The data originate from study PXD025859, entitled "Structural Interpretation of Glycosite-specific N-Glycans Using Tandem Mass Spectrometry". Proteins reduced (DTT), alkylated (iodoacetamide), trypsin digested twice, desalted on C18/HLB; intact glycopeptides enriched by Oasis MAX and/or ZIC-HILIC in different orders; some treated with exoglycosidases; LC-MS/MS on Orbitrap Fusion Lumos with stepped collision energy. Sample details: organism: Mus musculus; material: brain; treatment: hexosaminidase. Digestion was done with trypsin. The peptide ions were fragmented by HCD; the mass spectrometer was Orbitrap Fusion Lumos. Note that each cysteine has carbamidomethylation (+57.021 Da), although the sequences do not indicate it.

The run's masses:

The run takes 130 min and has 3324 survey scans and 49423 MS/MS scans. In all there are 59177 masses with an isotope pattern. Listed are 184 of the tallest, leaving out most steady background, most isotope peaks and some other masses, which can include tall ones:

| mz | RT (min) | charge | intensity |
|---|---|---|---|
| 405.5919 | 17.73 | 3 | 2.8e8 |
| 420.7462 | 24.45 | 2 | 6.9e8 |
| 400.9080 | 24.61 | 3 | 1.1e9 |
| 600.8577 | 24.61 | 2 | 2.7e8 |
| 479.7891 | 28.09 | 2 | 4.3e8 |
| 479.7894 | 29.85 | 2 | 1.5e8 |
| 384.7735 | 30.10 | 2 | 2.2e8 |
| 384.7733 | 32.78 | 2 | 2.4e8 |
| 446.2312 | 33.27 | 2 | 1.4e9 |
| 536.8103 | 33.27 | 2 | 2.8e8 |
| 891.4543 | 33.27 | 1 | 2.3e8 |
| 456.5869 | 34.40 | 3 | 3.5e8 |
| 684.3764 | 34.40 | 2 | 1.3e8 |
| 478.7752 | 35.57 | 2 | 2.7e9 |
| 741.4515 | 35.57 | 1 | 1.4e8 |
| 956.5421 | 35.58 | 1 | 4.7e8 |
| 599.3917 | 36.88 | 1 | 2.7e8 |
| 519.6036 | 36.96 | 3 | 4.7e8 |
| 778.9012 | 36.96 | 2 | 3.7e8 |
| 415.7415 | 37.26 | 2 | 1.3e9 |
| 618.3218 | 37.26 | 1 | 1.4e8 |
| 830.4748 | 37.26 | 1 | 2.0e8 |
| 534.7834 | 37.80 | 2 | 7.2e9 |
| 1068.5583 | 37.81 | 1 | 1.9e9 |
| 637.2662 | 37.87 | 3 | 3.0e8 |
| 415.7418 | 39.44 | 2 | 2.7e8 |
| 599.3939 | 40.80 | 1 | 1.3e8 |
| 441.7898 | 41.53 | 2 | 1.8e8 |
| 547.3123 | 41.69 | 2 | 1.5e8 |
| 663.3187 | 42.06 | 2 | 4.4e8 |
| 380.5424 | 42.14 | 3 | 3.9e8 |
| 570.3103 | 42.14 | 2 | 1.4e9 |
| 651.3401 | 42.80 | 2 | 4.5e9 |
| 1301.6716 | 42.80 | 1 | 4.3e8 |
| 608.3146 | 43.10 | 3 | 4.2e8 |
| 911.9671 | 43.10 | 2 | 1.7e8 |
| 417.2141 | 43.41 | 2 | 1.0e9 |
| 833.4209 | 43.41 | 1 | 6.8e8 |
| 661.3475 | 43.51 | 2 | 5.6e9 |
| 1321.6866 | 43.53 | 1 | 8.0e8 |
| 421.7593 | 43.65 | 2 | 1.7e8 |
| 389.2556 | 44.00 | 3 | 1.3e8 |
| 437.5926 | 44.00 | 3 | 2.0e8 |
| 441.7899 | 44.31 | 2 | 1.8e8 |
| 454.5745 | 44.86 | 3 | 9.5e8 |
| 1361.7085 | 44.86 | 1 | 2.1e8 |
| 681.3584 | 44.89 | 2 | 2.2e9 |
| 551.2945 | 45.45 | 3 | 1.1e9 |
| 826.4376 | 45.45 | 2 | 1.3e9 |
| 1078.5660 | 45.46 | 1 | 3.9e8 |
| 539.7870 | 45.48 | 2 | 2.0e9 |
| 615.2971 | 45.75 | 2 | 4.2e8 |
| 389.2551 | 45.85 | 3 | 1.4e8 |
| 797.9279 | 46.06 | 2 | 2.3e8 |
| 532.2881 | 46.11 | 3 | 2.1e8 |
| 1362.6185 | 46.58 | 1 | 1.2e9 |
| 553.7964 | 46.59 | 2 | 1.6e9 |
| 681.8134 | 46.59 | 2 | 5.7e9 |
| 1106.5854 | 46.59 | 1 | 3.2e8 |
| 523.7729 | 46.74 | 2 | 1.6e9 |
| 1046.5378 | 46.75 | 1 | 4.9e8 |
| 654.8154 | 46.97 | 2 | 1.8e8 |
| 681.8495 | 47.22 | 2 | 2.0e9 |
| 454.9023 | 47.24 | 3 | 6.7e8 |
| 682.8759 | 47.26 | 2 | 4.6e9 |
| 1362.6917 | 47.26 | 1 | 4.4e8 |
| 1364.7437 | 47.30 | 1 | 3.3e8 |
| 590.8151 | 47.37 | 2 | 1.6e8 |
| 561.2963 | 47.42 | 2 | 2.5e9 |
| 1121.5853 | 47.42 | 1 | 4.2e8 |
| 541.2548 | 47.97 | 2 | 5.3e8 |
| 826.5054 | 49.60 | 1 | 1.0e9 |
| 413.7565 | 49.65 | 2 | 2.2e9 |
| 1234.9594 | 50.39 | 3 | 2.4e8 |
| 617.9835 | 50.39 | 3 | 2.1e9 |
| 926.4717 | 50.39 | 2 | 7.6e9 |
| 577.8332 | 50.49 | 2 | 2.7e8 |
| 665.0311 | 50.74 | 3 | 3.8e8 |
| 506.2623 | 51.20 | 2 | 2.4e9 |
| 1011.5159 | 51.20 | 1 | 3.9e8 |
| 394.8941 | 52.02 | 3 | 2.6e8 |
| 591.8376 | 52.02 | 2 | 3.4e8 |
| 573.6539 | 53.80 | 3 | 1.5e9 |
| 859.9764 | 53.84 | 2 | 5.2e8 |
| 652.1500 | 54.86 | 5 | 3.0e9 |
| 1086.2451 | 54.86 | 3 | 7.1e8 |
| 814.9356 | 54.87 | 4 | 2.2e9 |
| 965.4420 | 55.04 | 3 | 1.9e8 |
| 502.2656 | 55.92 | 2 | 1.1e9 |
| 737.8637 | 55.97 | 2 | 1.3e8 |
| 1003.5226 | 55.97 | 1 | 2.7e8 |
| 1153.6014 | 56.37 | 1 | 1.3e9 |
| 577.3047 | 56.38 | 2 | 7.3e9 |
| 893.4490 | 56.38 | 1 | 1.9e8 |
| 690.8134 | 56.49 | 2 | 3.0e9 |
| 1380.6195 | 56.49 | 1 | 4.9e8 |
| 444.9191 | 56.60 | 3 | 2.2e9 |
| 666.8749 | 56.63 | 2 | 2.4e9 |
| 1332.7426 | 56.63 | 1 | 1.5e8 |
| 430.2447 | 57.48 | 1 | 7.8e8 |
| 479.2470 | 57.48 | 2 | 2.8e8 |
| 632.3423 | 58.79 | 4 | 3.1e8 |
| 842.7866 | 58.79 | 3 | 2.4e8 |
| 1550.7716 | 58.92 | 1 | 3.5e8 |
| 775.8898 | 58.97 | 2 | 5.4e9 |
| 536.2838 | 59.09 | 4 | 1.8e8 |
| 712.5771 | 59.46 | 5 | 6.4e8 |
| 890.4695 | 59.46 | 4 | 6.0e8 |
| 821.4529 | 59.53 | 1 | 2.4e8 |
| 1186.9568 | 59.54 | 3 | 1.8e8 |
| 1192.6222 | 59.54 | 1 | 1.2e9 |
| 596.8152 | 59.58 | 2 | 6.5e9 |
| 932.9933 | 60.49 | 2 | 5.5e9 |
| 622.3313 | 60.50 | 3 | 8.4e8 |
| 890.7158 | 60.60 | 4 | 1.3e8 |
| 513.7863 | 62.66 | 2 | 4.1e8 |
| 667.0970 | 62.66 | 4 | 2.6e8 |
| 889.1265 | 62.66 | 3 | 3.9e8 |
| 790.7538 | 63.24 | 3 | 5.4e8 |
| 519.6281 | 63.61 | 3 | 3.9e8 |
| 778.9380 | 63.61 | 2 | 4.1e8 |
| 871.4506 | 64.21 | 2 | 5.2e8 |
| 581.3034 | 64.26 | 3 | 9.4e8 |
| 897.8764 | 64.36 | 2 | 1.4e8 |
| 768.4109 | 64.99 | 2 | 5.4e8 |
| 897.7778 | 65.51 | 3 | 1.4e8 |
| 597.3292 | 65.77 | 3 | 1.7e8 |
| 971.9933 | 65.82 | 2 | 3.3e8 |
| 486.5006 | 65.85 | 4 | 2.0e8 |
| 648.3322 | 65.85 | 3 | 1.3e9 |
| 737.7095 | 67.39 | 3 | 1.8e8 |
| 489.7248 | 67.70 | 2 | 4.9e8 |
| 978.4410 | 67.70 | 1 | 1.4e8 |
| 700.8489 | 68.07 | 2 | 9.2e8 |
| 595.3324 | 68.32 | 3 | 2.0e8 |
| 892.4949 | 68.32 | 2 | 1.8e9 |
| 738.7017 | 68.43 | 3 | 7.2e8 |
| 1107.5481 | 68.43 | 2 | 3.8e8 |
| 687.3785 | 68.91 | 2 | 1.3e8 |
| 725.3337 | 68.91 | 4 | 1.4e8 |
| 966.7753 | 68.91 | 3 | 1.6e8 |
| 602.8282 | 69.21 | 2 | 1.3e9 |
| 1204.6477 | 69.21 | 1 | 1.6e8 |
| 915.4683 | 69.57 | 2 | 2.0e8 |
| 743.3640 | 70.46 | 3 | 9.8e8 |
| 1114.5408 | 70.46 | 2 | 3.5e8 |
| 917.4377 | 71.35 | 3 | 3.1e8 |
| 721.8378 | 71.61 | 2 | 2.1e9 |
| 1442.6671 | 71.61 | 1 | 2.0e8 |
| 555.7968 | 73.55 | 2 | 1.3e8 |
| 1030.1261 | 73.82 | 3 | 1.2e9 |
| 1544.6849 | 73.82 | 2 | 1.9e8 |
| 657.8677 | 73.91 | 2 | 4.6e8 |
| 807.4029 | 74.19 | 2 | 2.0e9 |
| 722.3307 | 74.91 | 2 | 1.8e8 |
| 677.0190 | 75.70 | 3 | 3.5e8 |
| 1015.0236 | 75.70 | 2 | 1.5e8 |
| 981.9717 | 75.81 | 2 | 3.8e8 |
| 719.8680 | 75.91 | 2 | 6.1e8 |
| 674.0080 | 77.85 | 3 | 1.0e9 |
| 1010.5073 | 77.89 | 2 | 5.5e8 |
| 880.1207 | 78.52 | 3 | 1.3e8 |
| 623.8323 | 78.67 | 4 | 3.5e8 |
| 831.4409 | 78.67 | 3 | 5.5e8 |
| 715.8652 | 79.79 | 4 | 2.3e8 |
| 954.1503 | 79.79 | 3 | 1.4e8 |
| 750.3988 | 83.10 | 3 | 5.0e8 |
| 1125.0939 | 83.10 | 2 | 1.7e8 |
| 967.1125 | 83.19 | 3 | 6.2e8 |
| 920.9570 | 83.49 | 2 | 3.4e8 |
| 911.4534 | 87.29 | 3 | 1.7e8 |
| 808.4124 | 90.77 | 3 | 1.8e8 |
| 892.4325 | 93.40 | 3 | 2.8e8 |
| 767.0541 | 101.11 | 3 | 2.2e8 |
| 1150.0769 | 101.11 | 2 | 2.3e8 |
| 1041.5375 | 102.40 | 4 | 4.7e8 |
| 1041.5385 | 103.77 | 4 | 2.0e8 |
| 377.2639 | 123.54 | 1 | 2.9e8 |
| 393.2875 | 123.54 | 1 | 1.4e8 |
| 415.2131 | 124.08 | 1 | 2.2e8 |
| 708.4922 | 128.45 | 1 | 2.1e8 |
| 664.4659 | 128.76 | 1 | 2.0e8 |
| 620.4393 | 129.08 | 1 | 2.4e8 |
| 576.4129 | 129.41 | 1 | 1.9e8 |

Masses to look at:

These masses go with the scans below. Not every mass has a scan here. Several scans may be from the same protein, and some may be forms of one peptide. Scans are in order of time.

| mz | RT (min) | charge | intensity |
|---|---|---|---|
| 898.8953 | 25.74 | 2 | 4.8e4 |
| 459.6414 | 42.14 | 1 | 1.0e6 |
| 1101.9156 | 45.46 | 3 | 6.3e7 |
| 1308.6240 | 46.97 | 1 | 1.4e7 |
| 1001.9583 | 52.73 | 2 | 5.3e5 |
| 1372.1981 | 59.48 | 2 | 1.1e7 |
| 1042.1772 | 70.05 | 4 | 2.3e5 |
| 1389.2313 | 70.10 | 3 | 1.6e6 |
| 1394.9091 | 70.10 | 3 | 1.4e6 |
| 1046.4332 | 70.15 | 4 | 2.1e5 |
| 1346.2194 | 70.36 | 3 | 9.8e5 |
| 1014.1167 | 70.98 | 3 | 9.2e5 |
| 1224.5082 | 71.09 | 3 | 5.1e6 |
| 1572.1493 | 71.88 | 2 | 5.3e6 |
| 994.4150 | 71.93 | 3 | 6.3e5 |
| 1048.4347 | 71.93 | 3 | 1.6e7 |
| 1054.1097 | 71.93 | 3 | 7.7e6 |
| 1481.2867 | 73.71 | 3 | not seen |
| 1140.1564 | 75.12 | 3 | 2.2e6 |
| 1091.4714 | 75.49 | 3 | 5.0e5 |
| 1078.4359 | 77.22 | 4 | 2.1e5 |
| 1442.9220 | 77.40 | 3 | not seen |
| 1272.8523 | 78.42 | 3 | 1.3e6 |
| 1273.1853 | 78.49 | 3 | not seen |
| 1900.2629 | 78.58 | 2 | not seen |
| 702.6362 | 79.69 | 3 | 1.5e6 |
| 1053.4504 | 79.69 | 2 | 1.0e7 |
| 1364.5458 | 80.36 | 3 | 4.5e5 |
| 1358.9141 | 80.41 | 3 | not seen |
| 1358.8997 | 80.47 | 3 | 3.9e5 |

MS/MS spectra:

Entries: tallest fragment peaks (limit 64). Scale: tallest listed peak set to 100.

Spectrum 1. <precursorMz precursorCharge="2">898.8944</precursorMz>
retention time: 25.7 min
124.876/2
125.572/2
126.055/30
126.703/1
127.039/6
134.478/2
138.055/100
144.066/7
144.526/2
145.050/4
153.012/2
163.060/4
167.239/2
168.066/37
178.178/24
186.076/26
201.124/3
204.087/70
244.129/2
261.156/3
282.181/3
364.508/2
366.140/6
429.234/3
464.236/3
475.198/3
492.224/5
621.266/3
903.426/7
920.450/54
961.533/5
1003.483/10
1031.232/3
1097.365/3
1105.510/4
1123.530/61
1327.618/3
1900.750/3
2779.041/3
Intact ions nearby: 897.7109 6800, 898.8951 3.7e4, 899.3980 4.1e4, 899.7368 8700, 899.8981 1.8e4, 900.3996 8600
Explained peaks:
261.156: y2
492.224: y4
621.266: y5
201.124: b2
429.234: b4
244.129: y2-NH3
475.198: y4-NH3
282.181: b3-H2O
138.055: ox HexNAc fragment
144.066: ox HexNAc fragment
168.066: ox HexNAc-2H2O
186.076: ox HexNAc-H2O
204.087: ox HexNAc
366.140: ox HexHexNAc
920.450: Y0
1123.530: Y1
Call: LSVECANK carrying about 876 Da of N-glycan of unsettled composition (confidence 90%)

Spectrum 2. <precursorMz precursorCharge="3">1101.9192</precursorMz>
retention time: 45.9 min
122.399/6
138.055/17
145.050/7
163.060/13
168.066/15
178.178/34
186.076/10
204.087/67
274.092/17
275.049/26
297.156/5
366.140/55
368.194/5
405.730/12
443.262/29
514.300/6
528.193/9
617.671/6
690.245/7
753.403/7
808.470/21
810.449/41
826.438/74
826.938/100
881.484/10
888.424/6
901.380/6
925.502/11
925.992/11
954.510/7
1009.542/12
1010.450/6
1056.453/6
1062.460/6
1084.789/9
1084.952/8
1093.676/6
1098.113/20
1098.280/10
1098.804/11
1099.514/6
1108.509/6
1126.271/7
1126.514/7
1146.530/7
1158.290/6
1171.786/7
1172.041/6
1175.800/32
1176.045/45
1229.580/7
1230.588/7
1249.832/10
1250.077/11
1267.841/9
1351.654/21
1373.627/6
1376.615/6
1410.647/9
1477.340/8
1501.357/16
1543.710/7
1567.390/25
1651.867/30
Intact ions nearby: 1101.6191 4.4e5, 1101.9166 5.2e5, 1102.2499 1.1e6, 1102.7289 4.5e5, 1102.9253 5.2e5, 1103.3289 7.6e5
Explained peaks:
753.403: y7
826.438: b8
1651.867: b16
368.194: y7-H2O++
Call: ALPTLLGCLNGDAAQRSWAAAILGEAGAHLER isolated at M+1 (confidence 40%); or VAQEALETLQLEKRLSLLSHAGRPGSGGDDR (confidence 15%); or ALPTLLGCLN(+0.98)GDAAQRSWAAAILGEAGAHLER (confidence 5%)

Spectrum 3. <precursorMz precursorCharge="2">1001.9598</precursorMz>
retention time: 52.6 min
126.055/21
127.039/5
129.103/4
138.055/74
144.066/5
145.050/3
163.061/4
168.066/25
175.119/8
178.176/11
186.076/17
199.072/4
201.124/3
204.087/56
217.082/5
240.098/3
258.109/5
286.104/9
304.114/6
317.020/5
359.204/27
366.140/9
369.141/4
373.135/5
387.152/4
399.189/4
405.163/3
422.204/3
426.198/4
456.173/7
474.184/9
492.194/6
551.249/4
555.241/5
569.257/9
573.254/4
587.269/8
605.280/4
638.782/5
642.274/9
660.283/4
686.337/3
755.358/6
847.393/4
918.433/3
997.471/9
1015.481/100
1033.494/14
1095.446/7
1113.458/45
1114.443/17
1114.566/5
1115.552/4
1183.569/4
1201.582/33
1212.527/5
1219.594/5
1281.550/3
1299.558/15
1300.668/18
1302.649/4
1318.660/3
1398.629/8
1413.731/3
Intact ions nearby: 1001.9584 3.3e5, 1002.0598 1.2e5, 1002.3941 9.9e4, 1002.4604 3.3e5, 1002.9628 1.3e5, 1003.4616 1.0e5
Explained peaks:
175.119: y1
359.204: y3
1113.458: y11
1212.527: y12
1299.558: y13
1398.629: y14
405.163: b4
492.194: b5
605.280: b6
847.393: y9-H3PO4
918.433: y10-H3PO4
1015.481: y11-H3PO4
1095.446: y11-H2O
1201.582: y13-H3PO4
1281.550: y13-H2O
1413.731: y15-H3PO4
258.109: b3-H2O
387.152: b4-H2O
474.184: b5-H2O
587.269: b6-H2O
686.337: b7-H2O
199.072: internal SE-H2O
201.124: internal SI
217.082: internal SE
286.104: internal SSE-H2O
304.114: internal SSE
Call: TSSESIVSVPASSTSGS(+79.97)PSR (confidence 65%); or TSSESIVSVPASSTS(+79.97)GSPSR (confidence 10%); or TSSESIVSVPASS(+79.97)TSGSPSR (confidence 10%); or TSSESIVSVPAS(+79.97)STSGSPSR (confidence 5%)

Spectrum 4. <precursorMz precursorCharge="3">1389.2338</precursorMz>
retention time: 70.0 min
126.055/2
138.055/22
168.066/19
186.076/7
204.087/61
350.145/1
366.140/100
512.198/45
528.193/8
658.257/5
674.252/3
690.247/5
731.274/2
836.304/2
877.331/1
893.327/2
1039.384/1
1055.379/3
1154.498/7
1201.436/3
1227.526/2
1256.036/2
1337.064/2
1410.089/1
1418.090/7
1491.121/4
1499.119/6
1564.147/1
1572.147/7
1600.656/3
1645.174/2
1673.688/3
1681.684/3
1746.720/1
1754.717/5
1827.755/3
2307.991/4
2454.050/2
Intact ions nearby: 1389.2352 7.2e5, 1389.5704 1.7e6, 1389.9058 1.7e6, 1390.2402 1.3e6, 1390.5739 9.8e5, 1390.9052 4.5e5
Explained peaks: no ion series assigned
Call: unidentified

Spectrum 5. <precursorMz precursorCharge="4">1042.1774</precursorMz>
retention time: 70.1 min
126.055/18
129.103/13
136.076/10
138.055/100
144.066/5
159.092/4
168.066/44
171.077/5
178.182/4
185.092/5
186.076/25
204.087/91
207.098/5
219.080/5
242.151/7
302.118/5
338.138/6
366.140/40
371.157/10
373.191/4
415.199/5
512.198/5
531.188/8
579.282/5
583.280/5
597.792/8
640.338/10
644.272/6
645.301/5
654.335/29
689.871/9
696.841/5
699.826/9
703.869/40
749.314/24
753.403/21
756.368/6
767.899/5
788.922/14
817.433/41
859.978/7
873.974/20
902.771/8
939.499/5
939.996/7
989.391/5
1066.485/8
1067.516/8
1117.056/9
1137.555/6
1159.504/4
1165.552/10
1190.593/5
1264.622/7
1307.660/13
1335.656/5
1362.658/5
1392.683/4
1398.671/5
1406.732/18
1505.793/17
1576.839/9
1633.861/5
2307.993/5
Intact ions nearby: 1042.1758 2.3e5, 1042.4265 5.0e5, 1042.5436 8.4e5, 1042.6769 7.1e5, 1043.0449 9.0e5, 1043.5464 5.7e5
Explained peaks: no ion series assigned
Call: unassigned

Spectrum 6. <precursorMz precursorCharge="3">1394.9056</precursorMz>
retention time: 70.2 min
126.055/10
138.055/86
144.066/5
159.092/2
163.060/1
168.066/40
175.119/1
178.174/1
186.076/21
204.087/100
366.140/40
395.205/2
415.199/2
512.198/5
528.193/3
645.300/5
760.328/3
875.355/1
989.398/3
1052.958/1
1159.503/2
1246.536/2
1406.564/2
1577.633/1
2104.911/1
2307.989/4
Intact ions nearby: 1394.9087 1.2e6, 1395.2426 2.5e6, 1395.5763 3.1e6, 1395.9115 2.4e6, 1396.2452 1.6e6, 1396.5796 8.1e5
Explained peaks:
175.119: y1
395.205: y3
645.300: y5
760.328: y6
875.355: y7
989.398: y8
1159.503: y10
1246.536: y11
1406.564: y12
1577.633: y14
415.199: b3
138.055: ox HexNAc fragment
144.066: ox HexNAc fragment
168.066: ox HexNAc-2H2O
186.076: ox HexNAc-H2O
204.087: ox HexNAc
366.140: ox HexHexNAc
512.198: ox HexHexNAcFuc
528.193: ox Hex2HexNAc
1052.958: Y0++
2104.911: Y0
2307.989: Y1
159.092: W immonium
Call: LDWLGNCSGLNDDSYGYR plus an N-glycan near 2077 Da; its composition is open, taking the precursor as the M+1 isotope peak (confidence 90%)

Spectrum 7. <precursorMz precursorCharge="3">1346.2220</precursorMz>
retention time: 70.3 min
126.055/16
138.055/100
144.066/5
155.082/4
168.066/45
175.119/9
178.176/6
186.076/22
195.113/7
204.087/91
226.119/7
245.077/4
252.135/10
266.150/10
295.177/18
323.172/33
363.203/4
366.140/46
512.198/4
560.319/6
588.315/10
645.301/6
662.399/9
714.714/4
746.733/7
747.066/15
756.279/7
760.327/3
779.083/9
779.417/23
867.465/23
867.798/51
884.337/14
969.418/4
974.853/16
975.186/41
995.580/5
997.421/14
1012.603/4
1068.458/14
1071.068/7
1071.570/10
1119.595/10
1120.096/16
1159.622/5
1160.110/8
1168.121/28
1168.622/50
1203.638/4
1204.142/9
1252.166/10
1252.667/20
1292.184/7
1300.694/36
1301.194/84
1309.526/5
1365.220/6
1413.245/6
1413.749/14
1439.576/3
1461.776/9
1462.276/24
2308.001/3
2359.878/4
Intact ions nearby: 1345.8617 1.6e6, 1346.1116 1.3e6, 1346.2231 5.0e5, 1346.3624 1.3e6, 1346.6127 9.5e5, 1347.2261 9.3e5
Explained peaks: no ion series assigned
Call: no peptide assigned

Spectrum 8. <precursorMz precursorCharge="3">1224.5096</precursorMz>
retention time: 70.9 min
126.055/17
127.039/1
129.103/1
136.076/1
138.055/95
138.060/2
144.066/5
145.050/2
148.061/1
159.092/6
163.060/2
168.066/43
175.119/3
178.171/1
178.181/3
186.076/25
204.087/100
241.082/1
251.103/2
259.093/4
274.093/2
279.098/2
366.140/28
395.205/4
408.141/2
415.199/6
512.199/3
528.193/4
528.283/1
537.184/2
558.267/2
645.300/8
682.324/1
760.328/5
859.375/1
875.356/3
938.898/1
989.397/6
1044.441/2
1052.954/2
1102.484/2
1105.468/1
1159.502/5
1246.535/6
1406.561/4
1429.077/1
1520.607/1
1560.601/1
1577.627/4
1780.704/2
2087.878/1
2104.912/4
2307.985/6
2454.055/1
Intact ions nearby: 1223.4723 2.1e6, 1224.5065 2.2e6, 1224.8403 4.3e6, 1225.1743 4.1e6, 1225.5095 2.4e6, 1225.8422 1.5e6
Explained peaks:
175.119: y1
395.205: y3
558.267: y4
645.300: y5
760.328: y6
875.356: y7
989.397: y8
1102.484: y9
1159.502: y10
1246.535: y11
1406.561: y12
1520.607: y13
1577.627: y14
938.898: y16++
415.199: b3
528.283: b4
859.375: b7
1560.601: y14-NH3
682.324: b6-NH3
138.055: ox HexNAc fragment
144.066: ox HexNAc fragment
168.066: ox HexNAc-2H2O
186.076: ox HexNAc-H2O
204.087: ox HexNAc
366.140: ox HexHexNAc
512.199: ox HexHexNAcFuc
528.193: ox Hex2HexNAc
1052.954: Y0++
2104.912: Y0
2307.985: Y1
2454.055: Y1+Fuc
251.103: internal SY
136.076: Y immonium
159.092: W immonium
Call: LDWLGNCSGLNDDSYGYR plus an N-glycan near 1566 Da; its composition is open, taking the precursor as the M+1 isotope peak (confidence 90%)

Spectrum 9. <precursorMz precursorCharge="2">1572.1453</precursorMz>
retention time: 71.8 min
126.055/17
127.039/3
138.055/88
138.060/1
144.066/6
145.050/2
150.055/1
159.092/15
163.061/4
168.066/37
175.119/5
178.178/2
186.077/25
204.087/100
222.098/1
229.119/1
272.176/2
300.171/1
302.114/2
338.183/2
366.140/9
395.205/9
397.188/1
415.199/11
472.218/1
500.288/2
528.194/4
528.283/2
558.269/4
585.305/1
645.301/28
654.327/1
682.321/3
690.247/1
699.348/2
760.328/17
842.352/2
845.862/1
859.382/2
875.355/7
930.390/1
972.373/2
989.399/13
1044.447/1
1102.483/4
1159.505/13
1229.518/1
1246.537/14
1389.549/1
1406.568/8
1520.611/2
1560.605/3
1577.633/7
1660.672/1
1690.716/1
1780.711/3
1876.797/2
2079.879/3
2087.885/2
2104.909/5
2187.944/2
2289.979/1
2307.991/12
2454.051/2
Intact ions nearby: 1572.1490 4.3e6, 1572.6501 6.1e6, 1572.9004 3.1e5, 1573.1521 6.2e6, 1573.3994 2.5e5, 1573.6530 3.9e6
Explained peaks:
175.119: y1
338.183: y2
395.205: y3
558.269: y4
645.301: y5
760.328: y6
875.355: y7
989.399: y8
1102.483: y9
1159.505: y10
1246.537: y11
1406.568: y12
1520.611: y13
1577.633: y14
1690.716: y15
845.862: y15++
1876.797: y16
229.119: b2
415.199: b3
528.283: b4
585.305: b5
699.348: b6
859.382: b7
972.373: y8-NH3
1229.518: y11-NH3
1389.549: y12-NH3
1560.605: y14-NH3
930.390: y16-NH3++
397.188: b3-H2O
682.321: b6-NH3
842.352: b7-NH3
500.288: a4
138.055: ox HexNAc fragment
144.066: ox HexNAc fragment
168.066: ox HexNAc-2H2O
186.077: ox HexNAc-H2O
204.087: ox HexNAc
366.140: ox HexHexNAc
528.194: ox Hex2HexNAc
2104.909: Y0
2307.991: Y1
2454.051: Y1+Fuc
272.176: internal WL-CO
300.171: internal WL
302.114: internal DW
472.218: internal DWLG
159.092: W immonium
Call: LDWLGN(+1038.38)CSGLNDDSYGYR (confidence 90%)

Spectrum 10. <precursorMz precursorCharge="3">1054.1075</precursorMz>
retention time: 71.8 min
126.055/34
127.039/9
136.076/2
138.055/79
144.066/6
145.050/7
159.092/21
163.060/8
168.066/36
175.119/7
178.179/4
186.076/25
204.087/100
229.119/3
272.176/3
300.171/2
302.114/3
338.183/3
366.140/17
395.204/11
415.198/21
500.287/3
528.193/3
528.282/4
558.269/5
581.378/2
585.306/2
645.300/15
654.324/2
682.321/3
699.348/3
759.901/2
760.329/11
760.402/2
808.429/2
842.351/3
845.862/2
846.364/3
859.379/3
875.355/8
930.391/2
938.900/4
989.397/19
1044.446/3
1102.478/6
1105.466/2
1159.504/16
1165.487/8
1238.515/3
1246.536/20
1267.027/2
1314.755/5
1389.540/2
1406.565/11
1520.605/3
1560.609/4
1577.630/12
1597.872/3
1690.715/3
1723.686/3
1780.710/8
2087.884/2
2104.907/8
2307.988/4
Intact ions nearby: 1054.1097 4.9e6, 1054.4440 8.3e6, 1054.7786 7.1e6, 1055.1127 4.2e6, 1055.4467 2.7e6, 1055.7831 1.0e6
Explained peaks:
175.119: y1
338.183: y2
395.204: y3
558.269: y4
645.300: y5
760.329: y6
875.355: y7
989.397: y8
1102.478: y9
1159.504: y10
1246.536: y11
1406.565: y12
1520.605: y13
1577.630: y14
1690.715: y15
845.862: y15++
938.900: y16++
229.119: b2
415.198: b3
528.282: b4
585.306: b5
699.348: b6
859.379: b7
1389.540: y12-NH3
1560.609: y14-NH3
930.391: y16-NH3++
682.321: b6-NH3
842.351: b7-NH3
500.287: a4
138.055: ox HexNAc fragment
144.066: ox HexNAc fragment
168.066: ox HexNAc-2H2O
186.076: ox HexNAc-H2O
204.087: ox HexNAc
366.140: ox HexHexNAc
528.193: ox Hex2HexNAc
2104.907: Y0
2307.988: Y1
272.176: internal WL-CO
300.171: internal WL
302.114: internal DW
136.076: Y immonium
159.092: W immonium
846.364: y15++ iso1
Call: LDWLGNCSGLNDDSYGYR, glycosylated (about 1054 Da of glycan, composition uncertain), taking the precursor as the M+1 isotope peak (confidence 90%)

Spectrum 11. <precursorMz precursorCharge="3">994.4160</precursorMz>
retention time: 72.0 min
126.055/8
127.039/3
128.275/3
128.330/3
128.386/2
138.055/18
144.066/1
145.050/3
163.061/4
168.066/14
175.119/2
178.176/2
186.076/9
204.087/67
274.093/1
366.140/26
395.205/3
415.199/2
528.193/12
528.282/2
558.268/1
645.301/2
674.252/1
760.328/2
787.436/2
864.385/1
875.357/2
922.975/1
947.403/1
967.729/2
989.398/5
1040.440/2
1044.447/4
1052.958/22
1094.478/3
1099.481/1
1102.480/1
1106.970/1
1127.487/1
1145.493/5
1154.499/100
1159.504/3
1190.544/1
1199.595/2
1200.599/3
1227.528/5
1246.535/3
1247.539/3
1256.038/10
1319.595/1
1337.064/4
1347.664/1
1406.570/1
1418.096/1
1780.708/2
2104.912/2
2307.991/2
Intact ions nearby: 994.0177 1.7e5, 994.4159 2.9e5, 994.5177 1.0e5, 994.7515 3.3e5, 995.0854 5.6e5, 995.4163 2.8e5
Explained peaks:
175.119: y1
395.205: y3
558.268: y4
645.301: y5
760.328: y6
875.357: y7
989.398: y8
1102.480: y9
1159.504: y10
1246.535: y11
1406.570: y12
415.199: b3
528.282: b4
1099.481: b10-NH3
138.055: ox HexNAc fragment
144.066: ox HexNAc fragment
168.066: ox HexNAc-2H2O
186.076: ox HexNAc-H2O
204.087: ox HexNAc
366.140: ox HexHexNAc
528.193: ox Hex2HexNAc
1052.958: Y0++
1154.499: Y1++
1227.528: Y1+Fuc++
1256.038: Y2++
1337.064: Y3++
1418.096: Y4++
2104.912: Y0
2307.991: Y1
1247.539: y11 iso1
Call: LDWLGN(+876.32)CSGLNDDSYGYR (confidence 90%)

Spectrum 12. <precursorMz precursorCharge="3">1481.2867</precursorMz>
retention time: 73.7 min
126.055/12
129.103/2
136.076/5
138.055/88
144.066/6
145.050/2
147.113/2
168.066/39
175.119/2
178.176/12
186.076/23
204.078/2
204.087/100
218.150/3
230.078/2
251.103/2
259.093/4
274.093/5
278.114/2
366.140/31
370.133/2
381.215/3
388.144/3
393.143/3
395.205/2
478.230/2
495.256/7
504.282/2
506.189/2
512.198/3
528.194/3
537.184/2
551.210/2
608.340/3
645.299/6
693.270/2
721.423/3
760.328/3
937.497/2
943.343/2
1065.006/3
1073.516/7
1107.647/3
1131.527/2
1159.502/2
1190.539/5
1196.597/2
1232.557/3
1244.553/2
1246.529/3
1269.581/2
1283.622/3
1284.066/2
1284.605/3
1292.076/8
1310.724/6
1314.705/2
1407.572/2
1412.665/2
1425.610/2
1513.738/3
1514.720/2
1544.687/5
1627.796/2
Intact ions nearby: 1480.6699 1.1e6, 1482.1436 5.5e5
Explained peaks:
175.119: y1
395.205: y3
645.299: y5
760.328: y6
1159.502: y10
1246.529: y11
504.282: b4
138.055: ox HexNAc fragment
144.066: ox HexNAc fragment
168.066: ox HexNAc-2H2O
186.076: ox HexNAc-H2O
204.087: ox HexNAc
366.140: ox HexHexNAc
512.198: ox HexHexNAcFuc
528.194: ox Hex2HexNAc
1190.539: Y0++
1292.076: Y1++
230.078: internal ND
251.103: internal SY
136.076: Y immonium
Call: FKLDWLGNCSGLNDDSYGYR carrying about 2061 Da of N-glycan of unsettled composition, taking the precursor as the M+1 isotope peak (confidence 90%)

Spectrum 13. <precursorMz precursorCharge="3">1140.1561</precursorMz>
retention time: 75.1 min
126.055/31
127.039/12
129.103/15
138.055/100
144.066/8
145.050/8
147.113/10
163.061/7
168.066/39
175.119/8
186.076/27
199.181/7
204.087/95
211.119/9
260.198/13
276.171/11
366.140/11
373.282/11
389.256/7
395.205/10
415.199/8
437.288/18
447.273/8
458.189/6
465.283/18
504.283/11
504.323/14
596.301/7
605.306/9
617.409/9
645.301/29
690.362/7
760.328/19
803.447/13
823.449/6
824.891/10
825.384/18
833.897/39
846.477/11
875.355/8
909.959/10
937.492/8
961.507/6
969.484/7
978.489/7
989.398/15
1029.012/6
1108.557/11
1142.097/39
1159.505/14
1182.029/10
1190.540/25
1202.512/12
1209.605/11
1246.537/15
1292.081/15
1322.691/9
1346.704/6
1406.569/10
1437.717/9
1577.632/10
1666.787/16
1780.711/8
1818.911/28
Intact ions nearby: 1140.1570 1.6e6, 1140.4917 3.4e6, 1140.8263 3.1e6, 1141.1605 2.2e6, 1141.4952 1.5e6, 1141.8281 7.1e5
Explained peaks:
175.119: y1
395.205: y3
645.301: y5
760.328: y6
875.355: y7
989.398: y8
1159.505: y10
1246.537: y11
1406.569: y12
1577.632: y14
276.171: b2
389.256: b3
504.283: b4
690.362: b5
803.447: b6
138.055: ox HexNAc fragment
144.066: ox HexNAc fragment
168.066: ox HexNAc-2H2O
186.076: ox HexNAc-H2O
204.087: ox HexNAc
366.140: ox HexHexNAc
1190.540: Y0++
1292.081: Y1++
415.199: internal LDW
458.189: internal LNDD
Call: FKLDWLGNCSGLNDDSYGYR carrying about 1038 Da of N-glycan of unsettled composition (confidence 90%)

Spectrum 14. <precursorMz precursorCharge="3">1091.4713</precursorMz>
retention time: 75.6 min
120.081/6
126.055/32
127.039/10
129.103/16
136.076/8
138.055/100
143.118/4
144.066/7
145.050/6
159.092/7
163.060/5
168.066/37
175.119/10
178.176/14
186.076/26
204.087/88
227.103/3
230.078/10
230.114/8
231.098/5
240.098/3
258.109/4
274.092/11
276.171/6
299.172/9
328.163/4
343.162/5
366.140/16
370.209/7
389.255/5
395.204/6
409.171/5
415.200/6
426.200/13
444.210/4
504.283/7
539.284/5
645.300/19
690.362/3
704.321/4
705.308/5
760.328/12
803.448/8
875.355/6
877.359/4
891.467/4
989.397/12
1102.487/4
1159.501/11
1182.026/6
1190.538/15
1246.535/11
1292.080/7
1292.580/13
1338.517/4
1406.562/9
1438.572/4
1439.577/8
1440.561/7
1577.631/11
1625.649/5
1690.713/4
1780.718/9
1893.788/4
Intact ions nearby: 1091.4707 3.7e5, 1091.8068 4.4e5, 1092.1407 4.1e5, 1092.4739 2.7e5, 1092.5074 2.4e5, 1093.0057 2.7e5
Explained peaks:
175.119: y1
395.204: y3
645.300: y5
760.328: y6
875.355: y7
989.397: y8
1102.487: y9
1159.501: y10
1246.535: y11
1406.562: y12
1577.631: y14
1690.713: y15
276.171: b2
389.255: b3
504.283: b4
690.362: b5
803.448: b6
138.055: ox HexNAc fragment
144.066: ox HexNAc fragment
168.066: ox HexNAc-2H2O
186.076: ox HexNAc-H2O
204.087: ox HexNAc
366.140: ox HexHexNAc
1190.538: Y0++
1292.080: Y1++
230.078: internal ND
343.162: internal LND
415.200: internal LDW
120.081: F immonium
136.076: Y immonium
159.092: W immonium
1292.580: Y1++ iso1
Call: FKLDWLGNCSGLNDDSYGYR, glycosylated (about 892 Da of glycan, composition uncertain) (confidence 90%)

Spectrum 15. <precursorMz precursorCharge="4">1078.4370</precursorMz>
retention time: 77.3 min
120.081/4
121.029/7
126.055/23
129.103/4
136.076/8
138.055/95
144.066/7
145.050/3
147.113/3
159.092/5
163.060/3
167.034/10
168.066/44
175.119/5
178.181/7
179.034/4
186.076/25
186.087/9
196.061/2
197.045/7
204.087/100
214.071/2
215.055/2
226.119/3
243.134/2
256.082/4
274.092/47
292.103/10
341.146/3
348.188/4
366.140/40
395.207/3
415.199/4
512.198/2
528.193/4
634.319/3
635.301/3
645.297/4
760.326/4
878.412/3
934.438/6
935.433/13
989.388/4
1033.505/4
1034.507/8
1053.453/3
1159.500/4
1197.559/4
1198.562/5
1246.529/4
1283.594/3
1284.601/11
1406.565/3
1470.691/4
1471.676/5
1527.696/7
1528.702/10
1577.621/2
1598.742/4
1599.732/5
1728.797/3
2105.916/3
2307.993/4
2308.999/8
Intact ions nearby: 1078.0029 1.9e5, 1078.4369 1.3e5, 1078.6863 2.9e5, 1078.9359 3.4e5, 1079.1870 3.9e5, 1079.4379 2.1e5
Explained peaks: no ion series assigned
Call: none found

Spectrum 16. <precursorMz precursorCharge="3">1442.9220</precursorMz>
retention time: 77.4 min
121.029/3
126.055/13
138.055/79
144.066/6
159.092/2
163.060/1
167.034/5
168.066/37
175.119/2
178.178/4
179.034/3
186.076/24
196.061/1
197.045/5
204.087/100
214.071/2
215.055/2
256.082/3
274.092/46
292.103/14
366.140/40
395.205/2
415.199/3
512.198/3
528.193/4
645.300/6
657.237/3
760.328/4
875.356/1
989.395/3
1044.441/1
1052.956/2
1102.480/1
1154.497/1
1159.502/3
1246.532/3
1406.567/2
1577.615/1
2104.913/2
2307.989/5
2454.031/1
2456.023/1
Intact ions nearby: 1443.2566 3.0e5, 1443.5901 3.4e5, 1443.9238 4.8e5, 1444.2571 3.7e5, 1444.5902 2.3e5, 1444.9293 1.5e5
Explained peaks:
175.119: y1
395.205: y3
645.300: y5
760.328: y6
875.356: y7
989.395: y8
1102.480: y9
1159.502: y10
1246.532: y11
1406.567: y12
415.199: b3
138.055: ox HexNAc fragment
144.066: ox HexNAc fragment
168.066: ox HexNAc-2H2O
186.076: ox HexNAc-H2O
204.087: ox HexNAc
274.092: ox NeuAc-H2O
292.103: ox NeuAc
366.140: ox HexHexNAc
512.198: ox HexHexNAcFuc
528.193: ox Hex2HexNAc
657.237: ox HexHexNAcNeuAc
1052.956: Y0++
1154.497: Y1++
2104.913: Y0
2307.989: Y1
2454.031: Y1+Fuc
159.092: W immonium
Call: LDWLGNCSGLNDDSYGYR plus an N-glycan near 2222 Da; its composition is open (confidence 90%)

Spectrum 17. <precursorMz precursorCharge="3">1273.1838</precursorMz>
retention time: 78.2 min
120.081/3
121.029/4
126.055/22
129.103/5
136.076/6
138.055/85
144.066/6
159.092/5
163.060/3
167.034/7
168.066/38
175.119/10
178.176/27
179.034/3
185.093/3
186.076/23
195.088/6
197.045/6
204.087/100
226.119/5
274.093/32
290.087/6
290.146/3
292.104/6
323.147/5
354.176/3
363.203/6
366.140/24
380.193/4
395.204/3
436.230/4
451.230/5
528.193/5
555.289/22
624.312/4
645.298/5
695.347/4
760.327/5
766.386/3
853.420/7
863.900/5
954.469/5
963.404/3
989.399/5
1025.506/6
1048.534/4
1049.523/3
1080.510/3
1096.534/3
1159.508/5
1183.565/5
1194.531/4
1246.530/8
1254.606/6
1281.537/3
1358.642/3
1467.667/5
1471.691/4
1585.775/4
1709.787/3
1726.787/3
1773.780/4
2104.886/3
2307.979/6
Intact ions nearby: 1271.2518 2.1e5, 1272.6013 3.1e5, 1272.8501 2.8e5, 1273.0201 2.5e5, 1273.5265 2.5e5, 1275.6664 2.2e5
Explained peaks: no ion series assigned
Call: none found

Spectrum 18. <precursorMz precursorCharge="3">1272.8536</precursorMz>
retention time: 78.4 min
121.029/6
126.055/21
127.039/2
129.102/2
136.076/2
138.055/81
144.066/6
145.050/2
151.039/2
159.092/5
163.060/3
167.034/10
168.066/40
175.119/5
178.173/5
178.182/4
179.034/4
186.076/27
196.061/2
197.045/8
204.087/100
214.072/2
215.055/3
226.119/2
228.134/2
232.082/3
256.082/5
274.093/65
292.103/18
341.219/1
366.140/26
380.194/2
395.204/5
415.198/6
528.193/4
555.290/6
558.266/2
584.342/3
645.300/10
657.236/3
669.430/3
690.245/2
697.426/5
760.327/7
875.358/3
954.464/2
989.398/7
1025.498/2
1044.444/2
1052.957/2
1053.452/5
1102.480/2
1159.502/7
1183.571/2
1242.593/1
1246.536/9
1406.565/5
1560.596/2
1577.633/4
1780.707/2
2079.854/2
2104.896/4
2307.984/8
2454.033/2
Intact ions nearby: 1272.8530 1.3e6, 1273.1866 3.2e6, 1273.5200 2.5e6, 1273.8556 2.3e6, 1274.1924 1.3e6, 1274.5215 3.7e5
Explained peaks:
175.119: y1
395.204: y3
558.266: y4
645.300: y5
760.327: y6
875.358: y7
989.398: y8
1102.480: y9
1159.502: y10
1246.536: y11
1406.565: y12
1577.633: y14
415.198: b3
1560.596: y14-NH3
138.055: ox HexNAc fragment
144.066: ox HexNAc fragment
168.066: ox HexNAc-2H2O
186.076: ox HexNAc-H2O
204.087: ox HexNAc
366.140: ox HexHexNAc
528.193: ox Hex2HexNAc
1052.957: Y0++
2104.896: Y0
2307.984: Y1
2454.033: Y1+Fuc
228.134: internal LN
136.076: Y immonium
159.092: W immonium
1053.452: Y0++ iso1
Call: LDWLGNCSGLNDDSYGYR plus an N-glycan near 1712 Da; its composition is open (confidence 90%)

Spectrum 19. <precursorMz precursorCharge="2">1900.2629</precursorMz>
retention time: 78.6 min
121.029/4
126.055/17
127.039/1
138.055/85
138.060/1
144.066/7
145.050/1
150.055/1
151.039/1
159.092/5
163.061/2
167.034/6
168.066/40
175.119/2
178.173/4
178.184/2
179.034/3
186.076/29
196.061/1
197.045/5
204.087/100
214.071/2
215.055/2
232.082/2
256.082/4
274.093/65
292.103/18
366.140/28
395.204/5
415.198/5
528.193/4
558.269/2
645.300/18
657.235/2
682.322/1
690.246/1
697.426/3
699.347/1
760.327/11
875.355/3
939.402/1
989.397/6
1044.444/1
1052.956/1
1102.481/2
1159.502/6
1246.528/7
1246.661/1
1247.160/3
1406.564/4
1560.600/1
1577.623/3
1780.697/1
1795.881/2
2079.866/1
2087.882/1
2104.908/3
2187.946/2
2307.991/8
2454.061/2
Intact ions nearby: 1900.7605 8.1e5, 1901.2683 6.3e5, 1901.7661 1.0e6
Explained peaks:
175.119: y1
395.204: y3
558.269: y4
645.300: y5
760.327: y6
875.355: y7
989.397: y8
1102.481: y9
1159.502: y10
1246.528: y11
1406.564: y12
1577.623: y14
415.198: b3
699.347: b6
1560.600: y14-NH3
682.322: b6-NH3
138.055: ox HexNAc fragment
144.066: ox HexNAc fragment
168.066: ox HexNAc-2H2O
186.076: ox HexNAc-H2O
204.087: ox HexNAc
274.093: ox NeuAc-H2O
292.103: ox NeuAc
366.140: ox HexHexNAc
528.193: ox Hex2HexNAc
657.235: ox HexHexNAcNeuAc
1052.956: Y0++
2104.908: Y0
2307.991: Y1
2454.061: Y1+Fuc
159.092: W immonium
Call: LDWLGN(+1694.60)CSGLNDDSYGYR (confidence 90%)

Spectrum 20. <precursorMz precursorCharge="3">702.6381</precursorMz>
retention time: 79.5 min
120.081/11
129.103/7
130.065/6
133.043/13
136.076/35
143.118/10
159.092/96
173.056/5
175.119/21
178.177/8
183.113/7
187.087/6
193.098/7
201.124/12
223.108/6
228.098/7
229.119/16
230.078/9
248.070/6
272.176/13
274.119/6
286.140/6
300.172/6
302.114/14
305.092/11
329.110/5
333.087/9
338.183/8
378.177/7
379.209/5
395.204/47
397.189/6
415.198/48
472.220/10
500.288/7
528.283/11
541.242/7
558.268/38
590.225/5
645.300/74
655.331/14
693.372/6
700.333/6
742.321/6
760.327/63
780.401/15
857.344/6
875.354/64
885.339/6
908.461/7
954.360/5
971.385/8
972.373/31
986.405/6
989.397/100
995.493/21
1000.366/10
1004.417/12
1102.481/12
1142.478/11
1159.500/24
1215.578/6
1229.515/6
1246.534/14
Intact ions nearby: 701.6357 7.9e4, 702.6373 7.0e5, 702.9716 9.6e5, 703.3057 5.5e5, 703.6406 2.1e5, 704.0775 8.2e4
Explained peaks:
175.119: y1
338.183: y2
395.204: y3
558.268: y4
645.300: y5
760.327: y6
875.354: y7
989.397: y8
1102.481: y9
1159.500: y10
1246.534: y11
229.119: b2
415.198: b3
528.283: b4
700.333: b6
1004.417: b9
378.177: y3-NH3
541.242: y4-NH3
742.321: y6-H2O
857.344: y7-H2O
971.385: y8-H2O
972.373: y8-NH3
1142.478: y10-NH3
1229.515: y11-NH3
397.189: b3-H2O
986.405: b9-H2O
201.124: a2
500.288: a4
173.056: internal GN(+0.98)
230.078: internal ND
248.070: internal CS
272.176: internal WL-CO
274.119: internal DW-CO
286.140: internal LGN(+0.98)
300.172: internal WL
302.114: internal DW
305.092: internal CSG
333.087: internal GN(+0.98)C
472.220: internal DWLG
133.043: C(cam) immonium
136.076: Y immonium
159.092: W immonium
Call: LDWLGN(+0.98)CSGLNDDSYGYR (confidence 95%)

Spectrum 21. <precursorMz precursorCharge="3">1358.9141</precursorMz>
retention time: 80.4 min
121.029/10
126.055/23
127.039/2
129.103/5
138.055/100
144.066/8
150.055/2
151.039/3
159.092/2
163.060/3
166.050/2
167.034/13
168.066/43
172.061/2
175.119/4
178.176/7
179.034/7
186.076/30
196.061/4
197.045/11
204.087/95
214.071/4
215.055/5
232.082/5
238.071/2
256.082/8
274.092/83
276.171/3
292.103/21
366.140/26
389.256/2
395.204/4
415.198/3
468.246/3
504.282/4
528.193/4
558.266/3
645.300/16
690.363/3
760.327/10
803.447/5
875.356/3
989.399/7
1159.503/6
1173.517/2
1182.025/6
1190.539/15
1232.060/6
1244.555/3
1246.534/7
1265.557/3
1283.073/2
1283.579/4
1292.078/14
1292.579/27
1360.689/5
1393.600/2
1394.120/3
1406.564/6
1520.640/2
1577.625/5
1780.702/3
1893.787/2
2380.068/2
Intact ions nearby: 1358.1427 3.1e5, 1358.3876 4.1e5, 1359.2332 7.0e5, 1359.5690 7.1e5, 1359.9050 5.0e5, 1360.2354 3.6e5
Explained peaks:
175.119: y1
395.204: y3
558.266: y4
645.300: y5
760.327: y6
875.356: y7
989.399: y8
1159.503: y10
1246.534: y11
1406.564: y12
1577.625: y14
276.171: b2
389.256: b3
504.282: b4
690.363: b5
803.447: b6
138.055: ox HexNAc fragment
144.066: ox HexNAc fragment
168.066: ox HexNAc-2H2O
186.076: ox HexNAc-H2O
204.087: ox HexNAc
274.092: ox NeuAc-H2O
292.103: ox NeuAc
366.140: ox HexHexNAc
528.193: ox Hex2HexNAc
1190.539: Y0++
1292.078: Y1++
2380.068: Y0
415.198: internal LDW
159.092: W immonium
1292.579: Y1++ iso1
Call: FKLDWLGNCSGLNDDSYGYR with an N-glycan of about 1695 Da, composition not settled (confidence 90%)

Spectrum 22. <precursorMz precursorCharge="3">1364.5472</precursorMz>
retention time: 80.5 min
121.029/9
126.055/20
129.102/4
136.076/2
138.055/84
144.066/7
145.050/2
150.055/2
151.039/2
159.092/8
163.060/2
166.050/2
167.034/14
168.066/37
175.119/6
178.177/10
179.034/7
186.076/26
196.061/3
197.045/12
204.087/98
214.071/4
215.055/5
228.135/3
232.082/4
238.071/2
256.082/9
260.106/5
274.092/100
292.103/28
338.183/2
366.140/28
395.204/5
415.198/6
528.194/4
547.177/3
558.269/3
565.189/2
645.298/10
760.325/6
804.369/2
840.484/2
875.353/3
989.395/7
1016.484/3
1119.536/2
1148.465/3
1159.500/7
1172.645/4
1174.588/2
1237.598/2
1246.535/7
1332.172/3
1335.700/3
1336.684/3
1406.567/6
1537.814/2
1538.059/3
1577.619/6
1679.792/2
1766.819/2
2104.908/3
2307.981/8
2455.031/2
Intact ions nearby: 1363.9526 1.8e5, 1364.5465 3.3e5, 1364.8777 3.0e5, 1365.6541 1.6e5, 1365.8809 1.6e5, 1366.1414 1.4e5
Explained peaks:
175.119: y1
338.183: y2
395.204: y3
558.269: y4
645.298: y5
760.325: y6
875.353: y7
989.395: y8
1159.500: y10
1246.535: y11
1406.567: y12
1577.619: y14
415.198: b3
138.055: ox HexNAc fragment
144.066: ox HexNAc fragment
168.066: ox HexNAc-2H2O
186.076: ox HexNAc-H2O
204.087: ox HexNAc
274.092: ox NeuAc-H2O
292.103: ox NeuAc
366.140: ox HexHexNAc
528.194: ox Hex2HexNAc
2104.908: Y0
2307.981: Y1
228.135: internal LN
136.076: Y immonium
159.092: W immonium
Call: LDWLGNCSGLNDDSYGYR plus an N-glycan near 1986 Da; its composition is open, taking the precursor as the M+1 isotope peak (confidence 90%)

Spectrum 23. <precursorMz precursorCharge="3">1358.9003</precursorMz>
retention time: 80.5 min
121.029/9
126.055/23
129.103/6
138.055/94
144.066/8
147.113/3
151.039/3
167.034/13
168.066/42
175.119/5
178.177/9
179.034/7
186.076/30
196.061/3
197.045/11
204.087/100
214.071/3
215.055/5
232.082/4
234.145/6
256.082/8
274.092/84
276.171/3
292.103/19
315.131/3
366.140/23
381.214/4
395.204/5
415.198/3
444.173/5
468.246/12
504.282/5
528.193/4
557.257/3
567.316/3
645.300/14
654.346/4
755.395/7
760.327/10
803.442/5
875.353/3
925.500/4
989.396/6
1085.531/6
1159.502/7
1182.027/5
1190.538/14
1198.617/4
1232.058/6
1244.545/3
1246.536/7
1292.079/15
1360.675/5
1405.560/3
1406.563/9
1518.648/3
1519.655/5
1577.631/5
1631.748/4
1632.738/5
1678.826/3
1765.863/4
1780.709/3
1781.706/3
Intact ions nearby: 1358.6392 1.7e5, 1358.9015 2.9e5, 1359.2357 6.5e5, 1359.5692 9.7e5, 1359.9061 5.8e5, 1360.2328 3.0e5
Explained peaks:
175.119: y1
395.204: y3
645.300: y5
760.327: y6
875.353: y7
989.396: y8
1159.502: y10
1246.536: y11
1406.563: y12
1577.631: y14
276.171: b2
504.282: b4
803.442: b6
138.055: ox HexNAc fragment
144.066: ox HexNAc fragment
168.066: ox HexNAc-2H2O
186.076: ox HexNAc-H2O
204.087: ox HexNAc
274.092: ox NeuAc-H2O
292.103: ox NeuAc
366.140: ox HexHexNAc
528.193: ox Hex2HexNAc
1190.538: Y0++
1292.079: Y1++
415.198: internal LDW
Call: FKLDWLGNCSGLNDDSYGYR plus an N-glycan near 1695 Da; its composition is open (confidence 90%)

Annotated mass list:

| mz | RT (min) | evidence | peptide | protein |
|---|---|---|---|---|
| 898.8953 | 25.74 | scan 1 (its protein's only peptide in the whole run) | LSVECANK, glycosylated (about 876 Da of glycan, composition uncertain) | Syp (rests on one peptide) |
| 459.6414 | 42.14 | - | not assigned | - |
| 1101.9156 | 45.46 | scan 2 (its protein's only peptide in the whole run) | ALPTLLGCLNGDAAQRSWAAAILGEAGAHLER isolated at M+1 (only a guess) | IPO4, if the peptide is right (rests on one peptide) |
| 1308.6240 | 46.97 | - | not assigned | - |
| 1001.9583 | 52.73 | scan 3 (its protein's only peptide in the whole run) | TSSESIVSVPASSTSGS(+79.97)PSR (site uncertain) | Ablim2 (rests on one peptide) |
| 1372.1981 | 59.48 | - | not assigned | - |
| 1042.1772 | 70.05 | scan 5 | not assigned | - |
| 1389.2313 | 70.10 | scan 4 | not assigned | - |
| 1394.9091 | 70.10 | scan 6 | LDWLGNCSGLNDDSYGYR plus an N-glycan near 2077 Da; its composition is open, taking the precursor as the M+1 isotope peak | Atp1b1 |
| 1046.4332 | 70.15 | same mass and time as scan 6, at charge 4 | LDWLGNCSGLNDDSYGYR, glycosylated (about 2077 Da of glycan, composition uncertain), taking the precursor as the M+1 isotope peak | Atp1b1 |
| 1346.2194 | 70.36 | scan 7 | not assigned | - |
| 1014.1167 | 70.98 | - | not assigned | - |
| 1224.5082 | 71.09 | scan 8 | LDWLGNCSGLNDDSYGYR plus an N-glycan near 1566 Da; its composition is open, taking the precursor as the M+1 isotope peak | Atp1b1 |
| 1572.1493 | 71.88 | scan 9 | LDWLGN(+1038.38)CSGLNDDSYGYR | Atp1b1 |
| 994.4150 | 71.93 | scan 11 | LDWLGN(+876.32)CSGLNDDSYGYR | Atp1b1 |
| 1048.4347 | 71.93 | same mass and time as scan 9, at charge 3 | LDWLGN(+1038.38)CSGLNDDSYGYR | Atp1b1 |
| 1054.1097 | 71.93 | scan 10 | LDWLGNCSGLNDDSYGYR, glycosylated (about 1054 Da of glycan, composition uncertain), taking the precursor as the M+1 isotope peak | Atp1b1 |
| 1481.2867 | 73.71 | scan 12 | FKLDWLGNCSGLNDDSYGYR carrying about 2061 Da of N-glycan of unsettled composition, taking the precursor as the M+1 isotope peak | Atp1b1 |
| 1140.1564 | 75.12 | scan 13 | FKLDWLGNCSGLNDDSYGYR plus an N-glycan near 1038 Da; its composition is open | Atp1b1 |
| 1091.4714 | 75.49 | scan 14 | FKLDWLGNCSGLNDDSYGYR, glycosylated (about 892 Da of glycan, composition uncertain) | Atp1b1 |
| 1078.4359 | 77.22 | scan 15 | not assigned | - |
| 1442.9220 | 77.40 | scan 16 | LDWLGNCSGLNDDSYGYR with an N-glycan of about 2222 Da, composition not settled | Atp1b1 |
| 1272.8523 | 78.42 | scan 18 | LDWLGNCSGLNDDSYGYR carrying about 1712 Da of N-glycan of unsettled composition | Atp1b1 |
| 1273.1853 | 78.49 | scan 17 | not assigned | - |
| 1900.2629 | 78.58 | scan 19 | LDWLGN(+1694.60)CSGLNDDSYGYR | Atp1b1 |
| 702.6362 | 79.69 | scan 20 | LDWLGN(+0.98)CSGLNDDSYGYR | Atp1b1 |
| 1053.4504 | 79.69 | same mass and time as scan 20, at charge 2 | LDWLGN(+0.98)CSGLNDDSYGYR | Atp1b1 |
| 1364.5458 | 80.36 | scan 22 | LDWLGNCSGLNDDSYGYR, glycosylated (about 1986 Da of glycan, composition uncertain), taking the precursor as the M+1 isotope peak | Atp1b1 |
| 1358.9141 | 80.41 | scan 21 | FKLDWLGNCSGLNDDSYGYR plus an N-glycan near 1695 Da; its composition is open | Atp1b1 |
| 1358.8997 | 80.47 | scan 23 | FKLDWLGNCSGLNDDSYGYR with an N-glycan of about 1695 Da, composition not settled | Atp1b1 |

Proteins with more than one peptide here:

- Scans 6, 8, 9, 10, 11, 12, 13, 14, 16, 18, 19, 20, 21, 22 and 23: 2 peptides of Sodium/potassium-transporting ATPase subunit beta-1 (Atp1b1, P14094). These scans cover residues 151-170 of its 304 residues.